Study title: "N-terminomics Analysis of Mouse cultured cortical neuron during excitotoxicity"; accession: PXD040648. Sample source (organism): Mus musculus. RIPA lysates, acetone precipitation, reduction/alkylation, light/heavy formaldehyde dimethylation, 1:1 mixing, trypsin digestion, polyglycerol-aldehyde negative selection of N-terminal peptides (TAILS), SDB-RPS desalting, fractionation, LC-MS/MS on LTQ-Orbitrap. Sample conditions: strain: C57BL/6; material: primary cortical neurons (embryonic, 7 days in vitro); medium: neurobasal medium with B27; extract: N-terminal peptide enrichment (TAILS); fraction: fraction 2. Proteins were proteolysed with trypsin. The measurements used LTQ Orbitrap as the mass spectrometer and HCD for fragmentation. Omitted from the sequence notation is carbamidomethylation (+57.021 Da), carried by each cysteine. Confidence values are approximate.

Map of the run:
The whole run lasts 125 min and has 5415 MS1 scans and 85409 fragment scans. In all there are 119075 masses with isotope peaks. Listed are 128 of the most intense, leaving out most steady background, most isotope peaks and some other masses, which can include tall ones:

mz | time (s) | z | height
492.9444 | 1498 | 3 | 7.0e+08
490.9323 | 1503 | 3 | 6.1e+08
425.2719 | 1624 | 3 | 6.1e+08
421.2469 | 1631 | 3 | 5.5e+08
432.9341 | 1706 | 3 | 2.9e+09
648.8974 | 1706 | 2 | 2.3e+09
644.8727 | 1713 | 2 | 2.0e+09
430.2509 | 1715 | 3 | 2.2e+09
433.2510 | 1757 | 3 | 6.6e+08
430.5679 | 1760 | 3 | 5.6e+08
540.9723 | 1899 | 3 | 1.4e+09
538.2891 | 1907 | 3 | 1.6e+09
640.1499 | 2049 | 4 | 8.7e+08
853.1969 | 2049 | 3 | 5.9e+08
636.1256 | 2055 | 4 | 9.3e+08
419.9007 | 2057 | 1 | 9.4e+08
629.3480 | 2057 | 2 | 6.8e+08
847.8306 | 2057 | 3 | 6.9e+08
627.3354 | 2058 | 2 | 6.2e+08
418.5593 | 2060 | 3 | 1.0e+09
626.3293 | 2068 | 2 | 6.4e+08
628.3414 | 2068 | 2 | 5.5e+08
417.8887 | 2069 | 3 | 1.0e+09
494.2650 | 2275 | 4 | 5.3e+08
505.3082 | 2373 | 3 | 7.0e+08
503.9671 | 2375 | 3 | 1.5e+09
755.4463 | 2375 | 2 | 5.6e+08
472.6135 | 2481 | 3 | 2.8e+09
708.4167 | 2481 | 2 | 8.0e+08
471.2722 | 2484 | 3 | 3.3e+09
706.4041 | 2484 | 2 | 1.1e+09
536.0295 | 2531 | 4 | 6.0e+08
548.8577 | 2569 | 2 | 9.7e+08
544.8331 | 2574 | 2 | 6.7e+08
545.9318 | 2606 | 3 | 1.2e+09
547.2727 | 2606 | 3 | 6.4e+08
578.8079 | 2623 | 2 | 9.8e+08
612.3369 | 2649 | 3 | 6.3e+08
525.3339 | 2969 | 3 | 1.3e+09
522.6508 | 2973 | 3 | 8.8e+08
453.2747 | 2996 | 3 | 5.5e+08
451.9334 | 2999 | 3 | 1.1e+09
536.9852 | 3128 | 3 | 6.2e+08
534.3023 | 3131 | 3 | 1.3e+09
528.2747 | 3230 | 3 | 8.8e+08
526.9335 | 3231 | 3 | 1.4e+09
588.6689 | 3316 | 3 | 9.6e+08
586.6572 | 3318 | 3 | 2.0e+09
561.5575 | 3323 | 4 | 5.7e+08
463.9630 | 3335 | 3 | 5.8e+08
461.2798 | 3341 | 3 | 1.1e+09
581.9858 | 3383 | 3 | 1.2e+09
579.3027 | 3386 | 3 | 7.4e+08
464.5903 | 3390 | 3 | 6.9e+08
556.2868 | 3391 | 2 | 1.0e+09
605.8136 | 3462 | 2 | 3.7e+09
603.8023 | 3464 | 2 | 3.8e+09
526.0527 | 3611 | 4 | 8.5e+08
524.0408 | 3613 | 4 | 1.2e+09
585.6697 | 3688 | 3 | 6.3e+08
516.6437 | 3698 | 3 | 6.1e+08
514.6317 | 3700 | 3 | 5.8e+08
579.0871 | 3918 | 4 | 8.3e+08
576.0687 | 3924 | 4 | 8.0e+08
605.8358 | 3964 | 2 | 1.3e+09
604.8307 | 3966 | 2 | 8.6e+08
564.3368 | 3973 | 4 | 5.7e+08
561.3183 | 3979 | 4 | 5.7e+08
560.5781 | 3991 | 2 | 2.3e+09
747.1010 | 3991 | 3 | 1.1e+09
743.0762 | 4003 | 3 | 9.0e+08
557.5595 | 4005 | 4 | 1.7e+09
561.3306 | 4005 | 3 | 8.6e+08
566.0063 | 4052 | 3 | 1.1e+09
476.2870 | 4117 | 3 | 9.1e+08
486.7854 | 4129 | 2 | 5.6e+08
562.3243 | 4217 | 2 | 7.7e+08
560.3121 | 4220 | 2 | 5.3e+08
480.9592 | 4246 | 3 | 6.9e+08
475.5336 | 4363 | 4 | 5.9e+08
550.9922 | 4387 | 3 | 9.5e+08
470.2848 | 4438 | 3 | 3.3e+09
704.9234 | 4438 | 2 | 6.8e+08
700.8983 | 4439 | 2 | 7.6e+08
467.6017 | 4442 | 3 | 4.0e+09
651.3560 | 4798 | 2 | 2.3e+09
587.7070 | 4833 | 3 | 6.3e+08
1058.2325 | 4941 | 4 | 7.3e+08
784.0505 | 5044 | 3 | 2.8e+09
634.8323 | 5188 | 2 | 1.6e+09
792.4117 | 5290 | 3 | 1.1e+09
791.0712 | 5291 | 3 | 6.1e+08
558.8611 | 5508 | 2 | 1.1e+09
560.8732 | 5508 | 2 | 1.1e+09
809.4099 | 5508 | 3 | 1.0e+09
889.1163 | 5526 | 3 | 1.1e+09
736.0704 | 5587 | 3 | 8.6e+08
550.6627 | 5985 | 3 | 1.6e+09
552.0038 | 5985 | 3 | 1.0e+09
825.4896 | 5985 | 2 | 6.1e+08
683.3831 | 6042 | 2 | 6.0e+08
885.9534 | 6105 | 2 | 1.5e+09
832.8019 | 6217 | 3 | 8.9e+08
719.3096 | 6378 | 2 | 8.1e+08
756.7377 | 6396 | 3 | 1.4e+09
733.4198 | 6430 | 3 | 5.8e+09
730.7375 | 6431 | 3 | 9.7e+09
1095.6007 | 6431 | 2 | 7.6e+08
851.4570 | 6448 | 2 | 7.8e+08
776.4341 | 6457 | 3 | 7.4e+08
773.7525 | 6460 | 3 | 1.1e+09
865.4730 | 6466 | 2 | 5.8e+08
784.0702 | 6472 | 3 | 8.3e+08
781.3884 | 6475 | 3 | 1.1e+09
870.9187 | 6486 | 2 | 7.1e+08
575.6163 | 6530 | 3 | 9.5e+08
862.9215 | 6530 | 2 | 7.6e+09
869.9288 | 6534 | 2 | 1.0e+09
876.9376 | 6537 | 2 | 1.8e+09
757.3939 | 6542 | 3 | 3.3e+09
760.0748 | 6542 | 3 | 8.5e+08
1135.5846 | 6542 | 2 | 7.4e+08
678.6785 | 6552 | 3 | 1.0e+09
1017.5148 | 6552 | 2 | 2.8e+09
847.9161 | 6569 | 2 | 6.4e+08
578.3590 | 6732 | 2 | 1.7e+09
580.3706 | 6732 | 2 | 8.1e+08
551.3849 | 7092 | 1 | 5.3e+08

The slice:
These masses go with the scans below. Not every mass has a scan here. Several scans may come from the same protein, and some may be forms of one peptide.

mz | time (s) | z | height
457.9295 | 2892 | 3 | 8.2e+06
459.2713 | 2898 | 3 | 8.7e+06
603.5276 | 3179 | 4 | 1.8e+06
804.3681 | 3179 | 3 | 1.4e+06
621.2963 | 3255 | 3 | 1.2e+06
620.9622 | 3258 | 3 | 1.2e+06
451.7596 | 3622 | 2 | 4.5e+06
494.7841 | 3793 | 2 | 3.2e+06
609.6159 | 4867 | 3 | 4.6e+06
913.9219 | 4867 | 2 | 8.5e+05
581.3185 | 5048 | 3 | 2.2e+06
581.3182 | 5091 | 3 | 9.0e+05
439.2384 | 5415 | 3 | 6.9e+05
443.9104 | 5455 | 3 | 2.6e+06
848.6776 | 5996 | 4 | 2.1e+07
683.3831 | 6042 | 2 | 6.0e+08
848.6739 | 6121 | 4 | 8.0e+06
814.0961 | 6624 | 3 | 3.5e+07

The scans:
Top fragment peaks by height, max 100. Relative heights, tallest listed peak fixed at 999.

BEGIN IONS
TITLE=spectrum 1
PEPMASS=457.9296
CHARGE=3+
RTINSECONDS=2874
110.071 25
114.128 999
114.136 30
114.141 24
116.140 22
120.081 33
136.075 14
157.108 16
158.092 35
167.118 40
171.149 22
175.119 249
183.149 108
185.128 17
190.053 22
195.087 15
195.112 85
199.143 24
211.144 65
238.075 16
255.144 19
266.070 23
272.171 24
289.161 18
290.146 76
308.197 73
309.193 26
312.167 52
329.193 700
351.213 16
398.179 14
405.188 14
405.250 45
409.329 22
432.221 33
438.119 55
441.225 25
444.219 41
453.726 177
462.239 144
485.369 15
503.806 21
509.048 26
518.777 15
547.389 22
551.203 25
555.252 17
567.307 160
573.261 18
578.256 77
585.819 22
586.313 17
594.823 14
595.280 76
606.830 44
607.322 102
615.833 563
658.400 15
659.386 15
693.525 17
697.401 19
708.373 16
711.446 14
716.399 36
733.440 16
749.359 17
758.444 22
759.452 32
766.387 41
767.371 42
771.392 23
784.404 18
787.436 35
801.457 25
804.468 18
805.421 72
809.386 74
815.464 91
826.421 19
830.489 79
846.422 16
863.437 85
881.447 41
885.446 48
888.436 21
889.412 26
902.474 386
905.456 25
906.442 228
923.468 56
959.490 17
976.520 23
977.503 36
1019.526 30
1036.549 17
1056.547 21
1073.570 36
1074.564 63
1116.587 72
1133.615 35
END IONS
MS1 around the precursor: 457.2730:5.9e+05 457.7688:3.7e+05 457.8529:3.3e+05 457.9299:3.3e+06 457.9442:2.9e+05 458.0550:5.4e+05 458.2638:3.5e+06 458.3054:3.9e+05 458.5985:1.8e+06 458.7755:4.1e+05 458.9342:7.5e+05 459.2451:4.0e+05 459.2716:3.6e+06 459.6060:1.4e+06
Peak labels: a1 (114.13), y3 (329.19), y11++ (615.83), y1 (175.12), y8-NH3 (906.44), y8-NH3++ (453.73), y10++ (567.31), y8++ (462.24), internal PL-CO (183.15), y11-NH3++ (607.32), internal PP (195.11), internal PPRED (595.28), y7-NH3 (809.39), internal PPL (308.20), y10-NH3 (1116.59), internal PL (211.14), y8 (923.47), y3-NH3 (312.17), internal PPLP (405.25), y11-H2O++ (606.83), y4 (444.22), internal PP-CO (167.12), y10 (1133.62), y1-NH3 (158.09), y9-NH3 (1019.53), y8-H2O (905.46), y2 (272.17), y2-NH3 (255.14), y7 (826.42), y5 (573.26), y9 (1036.55), y5-H2O (555.25), y1-H2O (157.11), internal PPR (351.21), y9++ (518.78), internal PPLPPR (658.40)
Leading candidate: [Dimethyl]-LPPLPPREDGPR
Confidence: 90%
From: Protein CREG1 (Creg1, O88668)

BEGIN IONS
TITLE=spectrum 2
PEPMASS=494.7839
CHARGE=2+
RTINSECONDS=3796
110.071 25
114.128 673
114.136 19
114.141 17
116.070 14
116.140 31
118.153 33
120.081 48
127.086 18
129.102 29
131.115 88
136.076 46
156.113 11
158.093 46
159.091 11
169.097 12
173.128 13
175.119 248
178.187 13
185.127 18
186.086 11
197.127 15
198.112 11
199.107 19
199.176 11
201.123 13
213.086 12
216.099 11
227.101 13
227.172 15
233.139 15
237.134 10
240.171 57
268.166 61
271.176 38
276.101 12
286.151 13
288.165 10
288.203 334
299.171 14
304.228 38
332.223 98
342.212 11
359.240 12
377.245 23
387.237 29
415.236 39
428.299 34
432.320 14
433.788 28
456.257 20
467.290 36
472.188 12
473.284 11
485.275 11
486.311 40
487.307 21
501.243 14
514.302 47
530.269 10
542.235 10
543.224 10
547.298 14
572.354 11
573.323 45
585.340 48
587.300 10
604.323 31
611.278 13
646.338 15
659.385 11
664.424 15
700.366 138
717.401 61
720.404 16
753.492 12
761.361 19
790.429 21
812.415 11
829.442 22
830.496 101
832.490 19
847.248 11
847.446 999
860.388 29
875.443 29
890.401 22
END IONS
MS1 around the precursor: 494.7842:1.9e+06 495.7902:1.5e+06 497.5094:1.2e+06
Peak labels: y8 (847.45), a1 (114.13), y2 (288.20), y1 (175.12), y1-NH3 (158.09), y2-NH3 (271.18), y8-H2O (829.44), y7 (790.43), y4-NH3 (456.26), internal AL (185.13), internal NAL (299.17), internal GMS (276.10), y3 (359.24), y3-NH3 (342.21), y6 (659.39), internal NA (186.09), y5 (572.35), y4 (473.28)
Leading candidate: [Dimethyl]-IGMSVNALR
Confidence: 90%
From: Transcription elongation factor A protein 1 (Tcea1, P10711)

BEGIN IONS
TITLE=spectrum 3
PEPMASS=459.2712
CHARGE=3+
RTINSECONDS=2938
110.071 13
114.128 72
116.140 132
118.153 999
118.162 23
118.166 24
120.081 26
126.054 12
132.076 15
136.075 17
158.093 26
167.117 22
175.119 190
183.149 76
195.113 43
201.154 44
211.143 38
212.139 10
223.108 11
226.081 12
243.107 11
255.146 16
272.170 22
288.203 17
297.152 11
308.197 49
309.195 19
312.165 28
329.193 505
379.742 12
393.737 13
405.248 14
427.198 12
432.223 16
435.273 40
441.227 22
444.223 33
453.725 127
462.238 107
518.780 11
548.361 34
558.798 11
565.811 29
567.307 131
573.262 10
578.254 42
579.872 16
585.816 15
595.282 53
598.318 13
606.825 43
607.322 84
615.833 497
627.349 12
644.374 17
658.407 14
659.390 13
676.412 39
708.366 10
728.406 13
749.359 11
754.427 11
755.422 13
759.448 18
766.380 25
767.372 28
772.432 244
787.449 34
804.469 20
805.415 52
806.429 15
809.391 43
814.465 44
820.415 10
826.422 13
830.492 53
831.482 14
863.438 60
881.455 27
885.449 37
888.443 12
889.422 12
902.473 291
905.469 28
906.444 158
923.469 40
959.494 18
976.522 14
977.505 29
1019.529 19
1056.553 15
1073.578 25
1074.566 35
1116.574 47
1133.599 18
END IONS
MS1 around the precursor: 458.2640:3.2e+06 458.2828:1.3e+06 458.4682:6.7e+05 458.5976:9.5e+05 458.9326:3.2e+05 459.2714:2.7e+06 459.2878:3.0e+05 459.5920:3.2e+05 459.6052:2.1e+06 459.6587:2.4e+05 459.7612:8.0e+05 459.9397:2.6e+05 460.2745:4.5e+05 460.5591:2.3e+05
Relative to scan 1, the neutral mass is about 4.02 Da heavier. The peaks in common include that scan's y5, y7, y8, y8++, y9++, y10, y10++ and y11++.
Peak labels: a1 (118.15), y3 (329.19), y11++ (615.83), y1 (175.12), y8-NH3 (906.44), y10++ (567.31), y8-NH3++ (453.73), y8++ (462.24), y11-NH3++ (607.32), internal PL-CO (183.15), internal PPRED (595.28), internal PPL (308.20), y10-NH3 (1116.57), y11-H2O++ (606.83), internal PP (195.11), y7-NH3 (809.39), y8 (923.47), internal PL (211.14), y4 (444.22), y3-NH3 (312.17), y1-NH3 (158.09), internal PP-CO (167.12), y2 (272.17), y9-NH3 (1019.53), y10 (1133.60), y2-NH3 (255.15), internal PPLPPR (658.41), internal PPLP (405.25), y7 (826.42), y4-NH3 (427.20), y10-NH3++ (558.80), y9++ (518.78), y5 (573.26)
Leading candidate: [Dimethyl:2H(4)]-LPPLPPREDGPR
Confidence: 90%
From: Protein CREG1 (Creg1, O88668)

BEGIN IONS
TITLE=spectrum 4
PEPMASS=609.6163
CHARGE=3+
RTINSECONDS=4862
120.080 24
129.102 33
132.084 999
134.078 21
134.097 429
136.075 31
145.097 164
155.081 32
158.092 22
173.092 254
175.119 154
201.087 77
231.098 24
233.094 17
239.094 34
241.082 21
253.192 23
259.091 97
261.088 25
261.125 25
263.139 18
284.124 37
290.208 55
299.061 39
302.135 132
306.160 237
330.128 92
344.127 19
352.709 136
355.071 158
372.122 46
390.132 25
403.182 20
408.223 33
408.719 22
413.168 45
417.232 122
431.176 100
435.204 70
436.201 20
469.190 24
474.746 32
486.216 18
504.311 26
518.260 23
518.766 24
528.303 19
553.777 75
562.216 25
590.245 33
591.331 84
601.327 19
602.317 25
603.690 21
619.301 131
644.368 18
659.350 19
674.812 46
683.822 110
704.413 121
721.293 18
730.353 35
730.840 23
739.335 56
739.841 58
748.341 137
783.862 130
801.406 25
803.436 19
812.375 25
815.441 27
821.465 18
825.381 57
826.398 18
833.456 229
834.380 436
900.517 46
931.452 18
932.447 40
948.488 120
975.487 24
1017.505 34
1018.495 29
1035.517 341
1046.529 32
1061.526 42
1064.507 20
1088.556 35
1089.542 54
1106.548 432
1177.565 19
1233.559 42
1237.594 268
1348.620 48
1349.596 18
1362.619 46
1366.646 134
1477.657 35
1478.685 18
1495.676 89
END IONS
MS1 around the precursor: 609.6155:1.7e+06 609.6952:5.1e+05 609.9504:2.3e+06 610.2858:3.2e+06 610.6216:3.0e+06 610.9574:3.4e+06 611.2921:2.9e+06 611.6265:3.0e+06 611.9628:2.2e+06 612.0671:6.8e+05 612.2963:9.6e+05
Peak labels: a1 (132.08), y14++ (834.38), y9 (1106.55), y8 (1035.52), y10 (1237.59), internal TA (173.09), y2 (306.16), y6 (833.46), internal TA-CO (145.10), y1 (175.12), y12++ (748.34), y5++ (352.71), y11 (1366.65), internal TAE (302.14), y10++ (619.30), y13++ (783.86), y6++ (417.23), y5 (704.41), y7 (948.49), y11++ (683.82), internal TAEE (431.18), internal EE (259.09), internal AEE (330.13), y12 (1495.68), y4 (591.33), internal AE (201.09), y9++ (553.78), y3 (435.20), y12-NH3++ (739.84), y14-H2O++ (825.38), y12-H2O++ (739.34), y9-NH3 (1089.54), y11-H2O (1348.62), y11-H2O++ (674.81), internal EEM-H2O (372.12), internal TAE-H2O (284.12), y9-H2O (1088.56), y12-H2O (1477.66), y8-H2O (1017.51), b5 (590.25), y6-H2O++ (408.22), internal TA-H2O (155.08), y7++ (474.75), y8-NH3 (1018.50), y6-H2O (815.44), b2 (261.13), internal EEM (390.13), internal EE-CO (231.10), y8++ iso1 (518.77), y8++ (518.26), y1-NH3 (158.09), y6-NH3++ (408.72), internal EE-H2O (241.08), internal ELK[Dimethyl]E (528.30), y7-NH3 (931.45), b6 (721.29), y11-NH3 (1349.60)
Leading candidate: [Dimethyl]-MTAEEMASDELK[Dimethyl]EMR
Confidence: 90%
From: Transcription elongation factor A protein 1 (Tcea1, P10711)

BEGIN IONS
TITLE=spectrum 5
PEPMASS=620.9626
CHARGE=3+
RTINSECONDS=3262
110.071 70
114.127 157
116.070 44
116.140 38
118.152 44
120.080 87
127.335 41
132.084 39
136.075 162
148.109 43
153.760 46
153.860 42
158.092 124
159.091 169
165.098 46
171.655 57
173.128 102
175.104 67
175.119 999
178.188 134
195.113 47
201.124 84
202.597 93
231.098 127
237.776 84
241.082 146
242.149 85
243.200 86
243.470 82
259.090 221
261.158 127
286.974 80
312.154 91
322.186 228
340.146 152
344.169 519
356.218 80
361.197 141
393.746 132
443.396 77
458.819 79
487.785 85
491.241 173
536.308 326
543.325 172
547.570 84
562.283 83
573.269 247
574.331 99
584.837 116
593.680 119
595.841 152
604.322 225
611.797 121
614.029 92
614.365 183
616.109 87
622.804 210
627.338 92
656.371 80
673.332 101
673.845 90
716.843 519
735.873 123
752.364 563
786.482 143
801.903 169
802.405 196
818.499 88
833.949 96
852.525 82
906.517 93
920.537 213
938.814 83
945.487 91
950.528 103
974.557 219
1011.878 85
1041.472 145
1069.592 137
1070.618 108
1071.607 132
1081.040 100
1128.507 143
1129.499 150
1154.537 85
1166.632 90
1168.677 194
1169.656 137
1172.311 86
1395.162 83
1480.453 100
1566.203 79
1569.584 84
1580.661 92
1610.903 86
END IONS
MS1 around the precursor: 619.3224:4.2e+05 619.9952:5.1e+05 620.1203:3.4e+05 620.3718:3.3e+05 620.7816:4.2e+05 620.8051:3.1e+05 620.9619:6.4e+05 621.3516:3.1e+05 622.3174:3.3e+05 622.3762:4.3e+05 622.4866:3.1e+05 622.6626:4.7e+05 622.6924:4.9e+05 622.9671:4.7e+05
Peak labels: y1 (175.12), y13++ (752.36), y12++ (716.84), y9++ (573.27), y2 (322.19), b2 (259.09), y10++ (622.80), y14++ iso1 (802.41), y14++ (801.90), imm(Y) (136.08), b3-H2O (340.15), b2-H2O (241.08), y8-NH3 (1041.47), y9-NH3 (1128.51), a2 (231.10), y1-NH3 (158.09), y11++ (673.33), imm(F) (120.08)
Leading candidate: EEVASTVSSSYRNEFR
Confidence: 99%
From: Microtubule-associated protein 6 (Map6, Q7TSJ2)

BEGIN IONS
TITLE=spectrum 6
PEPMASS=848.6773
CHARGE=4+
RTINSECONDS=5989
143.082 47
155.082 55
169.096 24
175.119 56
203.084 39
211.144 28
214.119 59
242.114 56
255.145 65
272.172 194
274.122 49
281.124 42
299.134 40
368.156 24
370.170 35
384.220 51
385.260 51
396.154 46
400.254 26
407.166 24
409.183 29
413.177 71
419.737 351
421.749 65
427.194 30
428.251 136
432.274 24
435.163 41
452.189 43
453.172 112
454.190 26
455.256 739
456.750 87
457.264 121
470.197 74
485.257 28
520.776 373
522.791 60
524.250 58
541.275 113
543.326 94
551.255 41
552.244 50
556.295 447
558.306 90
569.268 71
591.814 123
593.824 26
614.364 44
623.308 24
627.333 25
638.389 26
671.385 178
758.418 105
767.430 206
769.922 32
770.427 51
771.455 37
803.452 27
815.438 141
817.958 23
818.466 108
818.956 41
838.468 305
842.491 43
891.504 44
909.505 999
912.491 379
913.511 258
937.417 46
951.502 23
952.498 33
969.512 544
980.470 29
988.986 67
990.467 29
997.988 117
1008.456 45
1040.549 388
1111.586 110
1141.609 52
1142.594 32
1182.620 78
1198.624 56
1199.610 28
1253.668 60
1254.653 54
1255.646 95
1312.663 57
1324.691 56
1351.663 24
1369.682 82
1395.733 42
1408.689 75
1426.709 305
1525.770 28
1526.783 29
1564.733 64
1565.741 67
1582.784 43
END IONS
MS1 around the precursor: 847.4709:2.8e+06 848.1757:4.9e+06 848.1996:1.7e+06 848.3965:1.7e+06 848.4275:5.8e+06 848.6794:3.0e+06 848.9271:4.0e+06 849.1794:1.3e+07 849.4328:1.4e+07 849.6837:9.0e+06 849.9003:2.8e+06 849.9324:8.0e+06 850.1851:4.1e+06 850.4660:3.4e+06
Peak labels: y11 (969.51), y12 (1040.55), y10 (912.49), y12++ (520.78), y18 (1426.71), y2 (272.17), y7 (671.39), y9 (815.44), y25++ (997.99), y8 (758.42), y15 (1255.65), y5 (543.33), y10++ (456.75), y17 (1369.68), y18-H2O (1408.69), internal PGSGNG (470.20), internal PGSGN (413.18), y25-H2O++ (988.99), y2-NH3 (255.15), internal AAA (214.12), y16 (1312.66), y1 (175.12), y14 (1198.62), internal PGS (242.11), y13 (1141.61), y3 (385.26), y6 (614.36), y20 (1582.78), internal PGSG (299.13), internal PGSGA (370.17), internal PGSGAG (427.19), y19 iso1 (1526.78), y11++ (485.26), y19 (1525.77), y17-H2O (1351.66), y11-H2O (951.50)
Leading candidate: [Dimethyl]-AASK[Dimethyl]PIEAAM[Oxidation]AAAAAPGSGNGVGGGGGTAGPGSGAGTLPR
Confidence: 90%
From: Mitochondrial import receptor subunit TOM70 (Tomm70, Q9CZW5)

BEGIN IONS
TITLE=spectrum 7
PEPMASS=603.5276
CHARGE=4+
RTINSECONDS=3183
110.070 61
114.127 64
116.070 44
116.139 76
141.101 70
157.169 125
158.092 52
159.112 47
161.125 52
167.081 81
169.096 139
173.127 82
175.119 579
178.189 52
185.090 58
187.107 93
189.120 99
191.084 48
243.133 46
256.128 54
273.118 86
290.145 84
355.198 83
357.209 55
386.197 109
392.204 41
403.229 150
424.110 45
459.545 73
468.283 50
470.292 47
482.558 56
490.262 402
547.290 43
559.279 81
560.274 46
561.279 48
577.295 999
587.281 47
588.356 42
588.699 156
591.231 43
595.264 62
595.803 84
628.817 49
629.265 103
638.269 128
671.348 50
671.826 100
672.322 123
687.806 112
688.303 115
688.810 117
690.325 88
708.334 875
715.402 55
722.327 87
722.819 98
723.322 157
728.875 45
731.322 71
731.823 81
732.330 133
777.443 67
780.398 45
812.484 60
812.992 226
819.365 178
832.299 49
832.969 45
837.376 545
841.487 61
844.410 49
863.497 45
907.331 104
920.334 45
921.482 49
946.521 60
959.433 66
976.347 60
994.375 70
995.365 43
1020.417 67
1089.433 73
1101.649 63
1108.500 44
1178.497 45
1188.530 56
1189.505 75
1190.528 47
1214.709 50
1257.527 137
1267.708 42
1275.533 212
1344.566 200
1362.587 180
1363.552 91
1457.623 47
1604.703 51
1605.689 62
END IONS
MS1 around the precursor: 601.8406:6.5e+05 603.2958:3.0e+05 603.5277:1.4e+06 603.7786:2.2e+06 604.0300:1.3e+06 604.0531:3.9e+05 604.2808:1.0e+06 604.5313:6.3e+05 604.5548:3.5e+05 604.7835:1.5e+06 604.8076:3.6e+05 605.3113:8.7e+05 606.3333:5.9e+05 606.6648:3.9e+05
Peak labels: y5 (577.30), y6 (708.33), y1 (175.12), y7 (837.38), y4 (490.26), y7-H2O (819.37), y3 (403.23), b2-H2O (169.10), b16++ iso2 (732.33), b15++ iso2 (688.81), b15++ iso1 (688.30), b15++ (687.81), b2 (187.11), y6-H2O (690.33), y2-NH3 (273.12), y2 (290.15), b4 (355.20), b16++ iso1 (731.82), internal SP-H2O (167.08), y5-H2O (559.28), b16++ (731.32), y15 (1605.69), imm(H) (110.07), internal SP (185.09), internal SPA (256.13), y1-NH3 (158.09), b5 (468.28), a2 (159.11), internal LE (243.13)
Leading candidate: [Dimethyl]-ASPALGSGHHDGSGDSLEMSSLDR
Confidence: 90%
From: Mitochondrial import receptor subunit TOM70 (Tomm70, Q9CZW5)

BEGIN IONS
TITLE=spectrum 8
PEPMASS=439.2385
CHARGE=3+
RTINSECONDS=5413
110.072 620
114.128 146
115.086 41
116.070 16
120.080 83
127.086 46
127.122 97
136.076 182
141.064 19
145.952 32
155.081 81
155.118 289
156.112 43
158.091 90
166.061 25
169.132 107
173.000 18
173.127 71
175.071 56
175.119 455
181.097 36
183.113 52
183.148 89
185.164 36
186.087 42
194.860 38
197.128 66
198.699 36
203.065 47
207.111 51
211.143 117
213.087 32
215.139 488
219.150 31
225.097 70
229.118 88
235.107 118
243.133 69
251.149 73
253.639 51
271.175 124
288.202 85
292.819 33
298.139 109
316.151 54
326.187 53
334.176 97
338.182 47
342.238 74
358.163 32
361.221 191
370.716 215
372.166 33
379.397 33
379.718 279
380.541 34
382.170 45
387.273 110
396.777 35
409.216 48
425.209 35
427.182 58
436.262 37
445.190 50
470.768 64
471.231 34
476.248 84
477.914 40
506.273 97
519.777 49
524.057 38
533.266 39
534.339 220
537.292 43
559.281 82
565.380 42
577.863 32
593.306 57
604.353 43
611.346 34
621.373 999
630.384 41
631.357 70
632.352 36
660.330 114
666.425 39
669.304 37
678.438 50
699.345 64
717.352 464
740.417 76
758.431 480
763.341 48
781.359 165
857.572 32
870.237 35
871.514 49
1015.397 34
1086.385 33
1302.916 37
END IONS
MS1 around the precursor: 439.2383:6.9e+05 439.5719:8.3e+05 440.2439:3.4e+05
Peak labels: -
Leading candidate: unidentified

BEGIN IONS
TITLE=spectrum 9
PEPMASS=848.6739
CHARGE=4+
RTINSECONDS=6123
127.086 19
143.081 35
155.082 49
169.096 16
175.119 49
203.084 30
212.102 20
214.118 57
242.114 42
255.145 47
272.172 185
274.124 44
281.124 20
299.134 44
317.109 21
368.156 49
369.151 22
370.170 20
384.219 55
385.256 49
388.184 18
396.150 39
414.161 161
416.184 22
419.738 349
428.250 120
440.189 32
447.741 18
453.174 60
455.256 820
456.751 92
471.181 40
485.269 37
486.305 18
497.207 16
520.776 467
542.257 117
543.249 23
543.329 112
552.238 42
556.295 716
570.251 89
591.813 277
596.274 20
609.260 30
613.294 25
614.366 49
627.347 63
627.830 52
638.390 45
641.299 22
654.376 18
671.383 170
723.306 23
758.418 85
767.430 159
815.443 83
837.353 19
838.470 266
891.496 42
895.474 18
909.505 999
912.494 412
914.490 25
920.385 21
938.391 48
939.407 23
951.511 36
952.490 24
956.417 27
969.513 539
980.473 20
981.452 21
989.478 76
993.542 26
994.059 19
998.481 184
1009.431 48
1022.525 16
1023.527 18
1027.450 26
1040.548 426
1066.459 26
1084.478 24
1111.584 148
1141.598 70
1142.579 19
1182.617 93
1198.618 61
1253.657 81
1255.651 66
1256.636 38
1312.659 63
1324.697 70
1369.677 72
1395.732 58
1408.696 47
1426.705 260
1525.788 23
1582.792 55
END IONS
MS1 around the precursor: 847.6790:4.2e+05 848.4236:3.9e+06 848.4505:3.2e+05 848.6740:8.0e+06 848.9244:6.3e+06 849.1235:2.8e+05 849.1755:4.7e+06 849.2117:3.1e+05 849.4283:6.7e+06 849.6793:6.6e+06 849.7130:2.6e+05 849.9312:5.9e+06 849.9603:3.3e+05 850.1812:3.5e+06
Same precursor as scan 6, but 2 min later. Shared peaks include that scan's y12++, y13, y14, y16, y17, y18, y19 and y20.
Peak labels: y11 (969.51), y12++ (520.78), y12 (1040.55), y10 (912.49), y18 (1426.71), y2 (272.17), y7 (671.38), y5 (543.33), y10++ (456.75), y8 (758.42), y9 (815.44), y25-NH3++ (989.48), y17 (1369.68), y13 (1141.60), y16 (1312.66), y14 (1198.62), internal AAA (214.12), y20 (1582.79), y6 (614.37), y3 (385.26), y1 (175.12), y2-NH3 (255.15), y18-H2O (1408.70), internal PGSG (299.13), internal PGS (242.11), y11++ (485.27), y11-H2O (951.51), y11-NH3 (952.49), y19 (1525.79), internal PGSGA (370.17), internal GPG (212.10), y12-NH3 (1023.53), y4 (486.31), y10-NH3 (895.47), y10-H2O++ (447.74), y12-H2O (1022.53)
Leading candidate: [Dimethyl]-AASK[Dimethyl]PIEAAM[Oxidation]AAAAAPGSGNGVGGGGGTAGPGSGAGTLPR
Confidence: 90%
From: Mitochondrial import receptor subunit TOM70 (Tomm70, Q9CZW5)

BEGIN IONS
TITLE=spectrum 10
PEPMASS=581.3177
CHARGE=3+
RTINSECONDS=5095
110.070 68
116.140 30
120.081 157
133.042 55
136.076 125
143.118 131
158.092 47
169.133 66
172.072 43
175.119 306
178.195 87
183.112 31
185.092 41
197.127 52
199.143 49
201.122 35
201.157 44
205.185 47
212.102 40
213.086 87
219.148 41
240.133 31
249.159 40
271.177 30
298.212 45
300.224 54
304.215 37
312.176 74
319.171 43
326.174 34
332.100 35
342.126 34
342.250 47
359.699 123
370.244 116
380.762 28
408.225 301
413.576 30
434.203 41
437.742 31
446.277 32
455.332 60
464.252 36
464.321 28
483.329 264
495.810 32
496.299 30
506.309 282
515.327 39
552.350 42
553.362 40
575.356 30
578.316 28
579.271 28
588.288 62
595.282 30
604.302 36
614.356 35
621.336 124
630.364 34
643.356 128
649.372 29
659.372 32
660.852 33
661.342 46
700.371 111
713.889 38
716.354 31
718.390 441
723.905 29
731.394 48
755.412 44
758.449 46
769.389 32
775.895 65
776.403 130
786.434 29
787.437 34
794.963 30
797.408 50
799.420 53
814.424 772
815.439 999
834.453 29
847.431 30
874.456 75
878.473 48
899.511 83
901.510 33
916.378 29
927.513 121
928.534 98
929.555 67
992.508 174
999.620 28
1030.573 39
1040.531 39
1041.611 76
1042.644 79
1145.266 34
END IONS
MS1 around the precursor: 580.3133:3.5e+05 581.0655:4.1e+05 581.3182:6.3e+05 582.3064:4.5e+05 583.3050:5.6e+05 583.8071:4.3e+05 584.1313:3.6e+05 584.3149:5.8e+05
Peak labels: y7 (815.44), b7 (814.42), y6 (718.39), y1 (175.12), y7++ (408.23), y4 (506.31), b4 (483.33), imm(F) (120.08), b5 (643.36), y5 (621.34), y6++ (359.70), b8 (927.51), b3 (370.24), y8 (928.53), internal PD (213.09), a8 (899.51), a4 (455.33), imm(C(cam)) (133.04), b7-NH3 (797.41), a3 (342.25), y1-NH3 (158.09), internal GN (172.07), internal PD-CO (185.09), y5-NH3 (604.30), b8++ (464.25), internal CGN (332.10), internal PDL (326.17), b2 (271.18), a7 (786.43)
Leading candidate: K[Dimethyl]NVLCGNIPPDLFAR
Confidence: 85%
From: Transcription elongation factor A protein 1 (Tcea1, P10711)

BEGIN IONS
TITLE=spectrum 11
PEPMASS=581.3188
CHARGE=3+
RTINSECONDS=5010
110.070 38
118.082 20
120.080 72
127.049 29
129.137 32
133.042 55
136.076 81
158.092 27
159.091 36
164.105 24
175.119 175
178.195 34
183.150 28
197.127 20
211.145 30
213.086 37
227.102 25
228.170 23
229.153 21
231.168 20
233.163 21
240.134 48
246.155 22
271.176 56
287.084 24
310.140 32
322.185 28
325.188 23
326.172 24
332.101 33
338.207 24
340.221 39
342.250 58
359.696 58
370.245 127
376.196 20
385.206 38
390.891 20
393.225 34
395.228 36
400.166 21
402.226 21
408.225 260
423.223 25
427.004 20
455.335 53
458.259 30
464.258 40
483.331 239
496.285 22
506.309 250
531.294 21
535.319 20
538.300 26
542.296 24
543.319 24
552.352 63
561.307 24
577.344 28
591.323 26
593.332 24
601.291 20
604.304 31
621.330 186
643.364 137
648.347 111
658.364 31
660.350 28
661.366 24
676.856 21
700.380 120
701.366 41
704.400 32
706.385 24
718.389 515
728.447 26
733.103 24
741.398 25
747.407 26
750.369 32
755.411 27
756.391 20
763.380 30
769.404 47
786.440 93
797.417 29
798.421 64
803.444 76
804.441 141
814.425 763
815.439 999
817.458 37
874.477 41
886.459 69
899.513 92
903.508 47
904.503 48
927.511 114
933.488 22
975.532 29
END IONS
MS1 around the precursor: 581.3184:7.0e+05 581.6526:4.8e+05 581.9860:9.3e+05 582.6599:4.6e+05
Same precursor as scan 10. The peaks in common include scan 10's b8++, y1, y4, y5, y6, y6++, y7 and y7++.
Peak labels: y7 (815.44), b7 (814.43), y6 (718.39), y7++ (408.23), y4 (506.31), b4 (483.33), y5 (621.33), y1 (175.12), b5 (643.36), b3 (370.25), b6 (700.38), b8 (927.51), a8 (899.51), imm(F) (120.08), y7-NH3 (798.42), y6++ (359.70), a3 (342.25), b2 (271.18), imm(C(cam)) (133.04), a4 (455.34), y6-NH3 (701.37), b8++ (464.26), internal PD (213.09), y3 (393.23), internal CGN (332.10), a1 (129.14), internal PPD (310.14), y5-NH3 (604.30), internal IP (211.15), b5++ (322.19), internal IP-CO (183.15), y1-NH3 (158.09), internal IPPD (423.22), b10++ (561.31), internal PDL (326.17), internal NIP (325.19), y2 (246.16), b4-H2O++ (233.16), y3-NH3 (376.20)
Leading candidate: K[Dimethyl]NVLCGNIPPDLFAR
Confidence: 85%
From: Transcription elongation factor A protein 1 (Tcea1, P10711)

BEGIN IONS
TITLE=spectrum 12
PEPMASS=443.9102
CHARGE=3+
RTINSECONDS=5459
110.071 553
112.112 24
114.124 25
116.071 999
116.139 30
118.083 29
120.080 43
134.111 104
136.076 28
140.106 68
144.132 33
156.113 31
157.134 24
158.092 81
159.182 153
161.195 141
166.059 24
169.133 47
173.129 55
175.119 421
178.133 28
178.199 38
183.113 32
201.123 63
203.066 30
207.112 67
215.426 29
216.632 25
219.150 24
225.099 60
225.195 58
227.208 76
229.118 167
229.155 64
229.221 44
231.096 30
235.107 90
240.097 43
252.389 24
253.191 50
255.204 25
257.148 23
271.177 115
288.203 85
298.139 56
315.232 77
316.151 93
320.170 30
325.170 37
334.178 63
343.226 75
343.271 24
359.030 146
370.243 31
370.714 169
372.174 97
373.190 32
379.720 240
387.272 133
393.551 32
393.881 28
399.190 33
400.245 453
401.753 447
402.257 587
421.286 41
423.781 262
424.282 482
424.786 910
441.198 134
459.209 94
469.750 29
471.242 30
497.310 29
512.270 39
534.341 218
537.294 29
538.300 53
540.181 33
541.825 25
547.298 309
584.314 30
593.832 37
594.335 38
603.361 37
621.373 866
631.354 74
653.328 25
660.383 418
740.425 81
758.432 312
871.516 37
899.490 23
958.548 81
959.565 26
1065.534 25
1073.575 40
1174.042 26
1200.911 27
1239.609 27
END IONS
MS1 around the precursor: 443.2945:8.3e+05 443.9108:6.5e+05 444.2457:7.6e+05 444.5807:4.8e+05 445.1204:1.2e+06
Peak labels: a1 (116.07), y5 (621.37), imm(H) (110.07), y1 (175.12), y6 (758.43), y6++ (379.72), y4 (534.34), y6-H2O++ (370.71), internal LD (229.12), b4-H2O (441.20), y3 (387.27), y2-NH3 (271.18), b3 (372.17), b4 (459.21), internal LDS (316.15), internal SF (235.11), y2 (288.20), y6-H2O (740.43), y1-NH3 (158.09), y8 (958.55), internal SF-CO (207.11), a2 (229.16), internal SFV (334.18), internal SL (201.12), internal HS (225.10), internal LDS-H2O (298.14), internal SL-CO (173.13), imm(F) (120.08), y9 (1073.58), y10++ iso1 (594.34), y10++ (593.83), y7 (871.52), y5-H2O (603.36), internal SL-H2O (183.11), y3-NH3 (370.24), internal DS (203.07), y9++ (537.29), b2 (257.15)
Leading candidate: [Dimethyl]-DLDSLHSFVLR
Confidence: 90%
From: Thioredoxin domain-containing protein 5 (Txndc5, Q91W90)

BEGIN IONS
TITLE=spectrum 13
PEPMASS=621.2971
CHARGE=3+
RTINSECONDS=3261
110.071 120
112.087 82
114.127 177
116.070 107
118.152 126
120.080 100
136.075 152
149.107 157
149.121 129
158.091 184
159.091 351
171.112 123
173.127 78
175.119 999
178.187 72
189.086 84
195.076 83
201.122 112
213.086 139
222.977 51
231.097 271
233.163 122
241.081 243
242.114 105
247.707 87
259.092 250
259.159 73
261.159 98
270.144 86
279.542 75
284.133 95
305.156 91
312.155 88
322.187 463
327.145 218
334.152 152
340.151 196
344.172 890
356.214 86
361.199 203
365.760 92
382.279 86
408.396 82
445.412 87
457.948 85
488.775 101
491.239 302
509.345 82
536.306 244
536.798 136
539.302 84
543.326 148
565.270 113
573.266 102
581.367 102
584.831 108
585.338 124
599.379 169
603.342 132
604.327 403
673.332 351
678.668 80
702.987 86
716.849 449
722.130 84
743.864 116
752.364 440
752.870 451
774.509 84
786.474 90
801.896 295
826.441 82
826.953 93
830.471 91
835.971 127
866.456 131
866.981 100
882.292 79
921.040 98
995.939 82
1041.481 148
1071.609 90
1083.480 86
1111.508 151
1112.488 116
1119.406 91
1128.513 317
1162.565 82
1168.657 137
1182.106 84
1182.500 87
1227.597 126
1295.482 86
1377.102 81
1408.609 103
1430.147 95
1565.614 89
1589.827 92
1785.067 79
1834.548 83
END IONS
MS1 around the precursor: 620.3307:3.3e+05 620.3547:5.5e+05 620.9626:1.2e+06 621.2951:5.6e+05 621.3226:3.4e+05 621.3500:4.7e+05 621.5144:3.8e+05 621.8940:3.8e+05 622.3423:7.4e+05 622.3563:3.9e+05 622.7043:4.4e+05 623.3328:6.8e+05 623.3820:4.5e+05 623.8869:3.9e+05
Peak labels: y1 (175.12), y2 (322.19), y13++ iso1 (752.87), y12++ (716.85), y13++ (752.36), y11++ (673.33), y9-NH3 (1128.51), y14++ (801.90), a2 (231.10), b2 (259.09), b2-H2O (241.08), b3-H2O (340.15), y1-NH3 (158.09), imm(Y) (136.08), y8-NH3 (1041.48), y10-NH3 (1227.60), y4 (565.27), y9++ (573.27), imm(F) (120.08), y2-NH3 (305.16), imm(R-NH3) (112.09)
Leading candidate: EEVASTVSSSYRNEFR with an M+1 precursor
Confidence: 99%
From: Microtubule-associated protein 6 (Map6, Q7TSJ2)

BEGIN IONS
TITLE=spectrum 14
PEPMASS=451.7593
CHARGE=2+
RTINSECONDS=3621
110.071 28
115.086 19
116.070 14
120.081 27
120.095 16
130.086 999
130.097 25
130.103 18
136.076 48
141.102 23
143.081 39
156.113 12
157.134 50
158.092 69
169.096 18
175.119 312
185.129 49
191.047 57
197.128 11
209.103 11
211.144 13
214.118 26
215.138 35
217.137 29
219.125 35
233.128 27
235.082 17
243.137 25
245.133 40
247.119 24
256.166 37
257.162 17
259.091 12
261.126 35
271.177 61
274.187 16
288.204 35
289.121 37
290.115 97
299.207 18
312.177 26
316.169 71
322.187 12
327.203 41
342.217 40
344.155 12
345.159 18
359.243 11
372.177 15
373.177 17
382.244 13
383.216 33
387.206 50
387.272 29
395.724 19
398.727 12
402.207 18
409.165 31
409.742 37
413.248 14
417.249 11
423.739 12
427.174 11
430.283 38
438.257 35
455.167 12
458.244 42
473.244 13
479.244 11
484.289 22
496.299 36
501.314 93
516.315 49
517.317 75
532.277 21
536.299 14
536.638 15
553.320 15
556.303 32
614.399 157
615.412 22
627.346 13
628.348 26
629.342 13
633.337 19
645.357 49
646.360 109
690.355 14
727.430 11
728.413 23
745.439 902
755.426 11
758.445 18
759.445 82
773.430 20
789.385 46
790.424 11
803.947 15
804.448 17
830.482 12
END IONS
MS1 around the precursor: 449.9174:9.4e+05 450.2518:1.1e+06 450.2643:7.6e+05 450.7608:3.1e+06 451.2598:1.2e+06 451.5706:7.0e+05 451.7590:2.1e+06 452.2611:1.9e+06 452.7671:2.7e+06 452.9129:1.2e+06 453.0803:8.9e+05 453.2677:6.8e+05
Peak labels: a1 (130.09), y7 (745.44), y1 (175.12), y6 (614.40), y5 (501.31), internal MLA (316.17), y1-NH3 (158.09), y2-NH3 (271.18), internal LA-CO (157.13), internal MLAA (387.21), internal LA (185.13), internal LAAA (327.20), internal ML (245.13), y3-NH3 (342.22), internal AA (143.08), y4 (430.28), b2 (289.12), internal LAA (256.17), y2 (288.20), a2 (261.13), internal ML-CO (217.14), internal AAA (214.12), b7 (728.41), y5-NH3 (484.29), internal AA-CO (115.09), b3 (402.21), y4-NH3 (413.25), b4 (473.24), y3 (359.24)
Leading candidate: [Dimethyl]-EMLAAALR
Confidence: 90%
From: Transcription elongation factor A protein 1 (Tcea1, P10711)

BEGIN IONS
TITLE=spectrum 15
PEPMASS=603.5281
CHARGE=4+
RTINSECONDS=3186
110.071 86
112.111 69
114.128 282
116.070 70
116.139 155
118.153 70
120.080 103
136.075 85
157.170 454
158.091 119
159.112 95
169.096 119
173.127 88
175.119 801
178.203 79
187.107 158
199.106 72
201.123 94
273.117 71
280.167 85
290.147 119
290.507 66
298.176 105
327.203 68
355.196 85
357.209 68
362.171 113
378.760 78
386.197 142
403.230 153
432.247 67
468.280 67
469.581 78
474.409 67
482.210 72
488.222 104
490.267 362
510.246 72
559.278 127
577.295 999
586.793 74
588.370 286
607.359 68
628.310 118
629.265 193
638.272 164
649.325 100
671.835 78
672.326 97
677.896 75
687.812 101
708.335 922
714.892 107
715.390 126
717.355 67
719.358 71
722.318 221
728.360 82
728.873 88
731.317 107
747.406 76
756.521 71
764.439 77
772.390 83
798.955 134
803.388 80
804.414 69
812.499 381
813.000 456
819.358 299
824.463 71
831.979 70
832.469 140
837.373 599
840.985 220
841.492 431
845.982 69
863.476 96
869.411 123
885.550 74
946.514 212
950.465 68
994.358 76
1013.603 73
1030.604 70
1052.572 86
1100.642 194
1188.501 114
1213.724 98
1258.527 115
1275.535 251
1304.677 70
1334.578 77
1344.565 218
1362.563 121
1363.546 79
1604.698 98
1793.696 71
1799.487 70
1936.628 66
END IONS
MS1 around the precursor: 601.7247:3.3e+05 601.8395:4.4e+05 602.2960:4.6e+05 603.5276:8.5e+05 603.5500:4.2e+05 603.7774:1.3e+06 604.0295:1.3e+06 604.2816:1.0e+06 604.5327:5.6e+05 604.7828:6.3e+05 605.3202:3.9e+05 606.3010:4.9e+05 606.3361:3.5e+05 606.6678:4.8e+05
Same precursor as scan 7 and at about the same time. Recurring here: that scan's b16++, y1, y2, y3, y4, y5, y6 and y7.
Peak labels: y5 (577.30), y6 (708.34), y1 (175.12), y7 (837.37), y4 (490.27), y7-H2O (819.36), b16-H2O++ (722.32), b2 (187.11), y3 (403.23), y3-NH3 (386.20), y5-H2O (559.28), y1-NH3 (158.09), b2-H2O (169.10), y2 (290.15), b16++ (731.32), b15++ (687.81), a2 (159.11), imm(H) (110.07), b4 (355.20), y9-H2O++ (510.25), y2-NH3 (273.12), y8 (950.47), a4 (327.20), b5 (468.28)
Leading candidate: [Dimethyl]-ASPALGSGHHDGSGDSLEMSSLDR
Confidence: 90%
From: Mitochondrial import receptor subunit TOM70 (Tomm70, Q9CZW5)

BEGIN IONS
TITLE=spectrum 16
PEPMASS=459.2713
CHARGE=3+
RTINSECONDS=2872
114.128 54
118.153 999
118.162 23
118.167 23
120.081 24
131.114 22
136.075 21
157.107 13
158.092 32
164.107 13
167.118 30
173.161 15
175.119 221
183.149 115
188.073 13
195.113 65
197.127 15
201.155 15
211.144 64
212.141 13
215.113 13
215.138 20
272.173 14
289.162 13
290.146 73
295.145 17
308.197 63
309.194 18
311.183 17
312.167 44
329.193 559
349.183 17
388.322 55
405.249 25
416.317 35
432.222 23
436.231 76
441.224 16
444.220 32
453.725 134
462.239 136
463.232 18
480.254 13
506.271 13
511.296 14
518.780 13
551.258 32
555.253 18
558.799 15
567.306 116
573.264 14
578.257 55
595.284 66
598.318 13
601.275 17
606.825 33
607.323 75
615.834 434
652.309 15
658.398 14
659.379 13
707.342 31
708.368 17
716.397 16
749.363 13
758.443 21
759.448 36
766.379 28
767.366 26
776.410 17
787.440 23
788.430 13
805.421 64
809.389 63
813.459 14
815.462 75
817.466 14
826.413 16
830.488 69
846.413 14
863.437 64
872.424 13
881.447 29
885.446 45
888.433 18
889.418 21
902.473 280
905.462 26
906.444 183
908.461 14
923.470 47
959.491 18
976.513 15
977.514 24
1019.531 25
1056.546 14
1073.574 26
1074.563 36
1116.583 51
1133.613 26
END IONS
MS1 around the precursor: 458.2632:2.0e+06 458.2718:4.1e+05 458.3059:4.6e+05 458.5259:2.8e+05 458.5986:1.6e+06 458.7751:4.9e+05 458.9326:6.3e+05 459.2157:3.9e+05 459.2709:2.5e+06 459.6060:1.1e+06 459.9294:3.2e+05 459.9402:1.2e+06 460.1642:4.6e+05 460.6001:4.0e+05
Same precursor as scan 3. Shared peaks include that scan's y5, y7, y8, y8++, y9++, y10, y10++ and y11++.
Peak labels: a1 (118.15), y3 (329.19), y11++ (615.83), y1 (175.12), y8-NH3 (906.44), y8++ (462.24), y8-NH3++ (453.73), y10++ (567.31), internal PL-CO (183.15), y11-NH3++ (607.32), internal PPRED (595.28), internal PP (195.11), internal PL (211.14), y7-NH3 (809.39), internal PPL (308.20), y10-NH3 (1116.58), y8 (923.47), y3-NH3 (312.17), y11-H2O++ (606.83), y4 (444.22), y1-NH3 (158.09), internal PP-CO (167.12), y10 (1133.61), y8-H2O (905.46), internal PPLP (405.25), y9-NH3 (1019.53), y5-H2O (555.25), y3-H2O (311.18), y7 (826.41), internal PPREDG (652.31), y10-NH3++ (558.80), y5 (573.26), y2 (272.17), y1-H2O (157.11), y9++ (518.78), internal PPRE (480.25)
Leading candidate: [Dimethyl:2H(4)]-LPPLPPREDGPR
Confidence: 90%
From: Protein CREG1 (Creg1, O88668)

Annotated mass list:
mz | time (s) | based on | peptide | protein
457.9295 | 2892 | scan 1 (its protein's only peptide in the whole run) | [Dimethyl]-LPPLPPREDGPR | Creg1 (rests on one peptide)
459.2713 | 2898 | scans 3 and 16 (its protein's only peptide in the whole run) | [Dimethyl:2H(4)]-LPPLPPREDGPR | Creg1 (rests on one peptide)
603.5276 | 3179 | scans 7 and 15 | [Dimethyl]-ASPALGSGHHDGSGDSLEMSSLDR | Tomm70
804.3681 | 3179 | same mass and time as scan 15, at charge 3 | [Dimethyl]-ASPALGSGHHDGSGDSLEMSSLDR | Tomm70
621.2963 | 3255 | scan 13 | EEVASTVSSSYRNEFR with an M+1 precursor | Map6
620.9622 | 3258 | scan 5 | EEVASTVSSSYRNEFR | Map6
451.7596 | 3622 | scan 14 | [Dimethyl]-EMLAAALR | Tcea1
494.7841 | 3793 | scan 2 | [Dimethyl]-IGMSVNALR | Tcea1
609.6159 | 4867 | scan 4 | [Dimethyl]-MTAEEMASDELK[Dimethyl]EMR | Tcea1
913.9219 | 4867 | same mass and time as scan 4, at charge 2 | [Dimethyl]-MTAEEMASDELK[Dimethyl]EMR | Tcea1
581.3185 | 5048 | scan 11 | K[Dimethyl]NVLCGNIPPDLFAR | Tcea1
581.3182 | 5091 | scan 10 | K[Dimethyl]NVLCGNIPPDLFAR | Tcea1
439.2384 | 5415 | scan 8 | unknown | -
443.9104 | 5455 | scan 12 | [Dimethyl]-DLDSLHSFVLR | Txndc5
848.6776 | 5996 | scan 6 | [Dimethyl]-AASK[Dimethyl]PIEAAM[Oxidation]AAAAAPGSGNGVGGGGGTAGPGSGAGTLPR | Tomm70
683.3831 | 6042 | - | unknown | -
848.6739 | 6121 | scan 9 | [Dimethyl]-AASK[Dimethyl]PIEAAM[Oxidation]AAAAAPGSGNGVGGGGGTAGPGSGAGTLPR | Tomm70
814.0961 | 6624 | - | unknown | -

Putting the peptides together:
- Scans 2, 4, 10, 11 and 14: 4 peptides of Transcription elongation factor A protein 1 (Tcea1, P10711). These scans cover residues 46-54, 146-153 and 208-237 of its 301 residues.
- Scans 6, 7, 9 and 15: 2 peptides of Mitochondrial import receptor subunit TOM70 (Tomm70, Q9CZW5). These scans cover residues 2-41 and 93-116 of its 611 residues.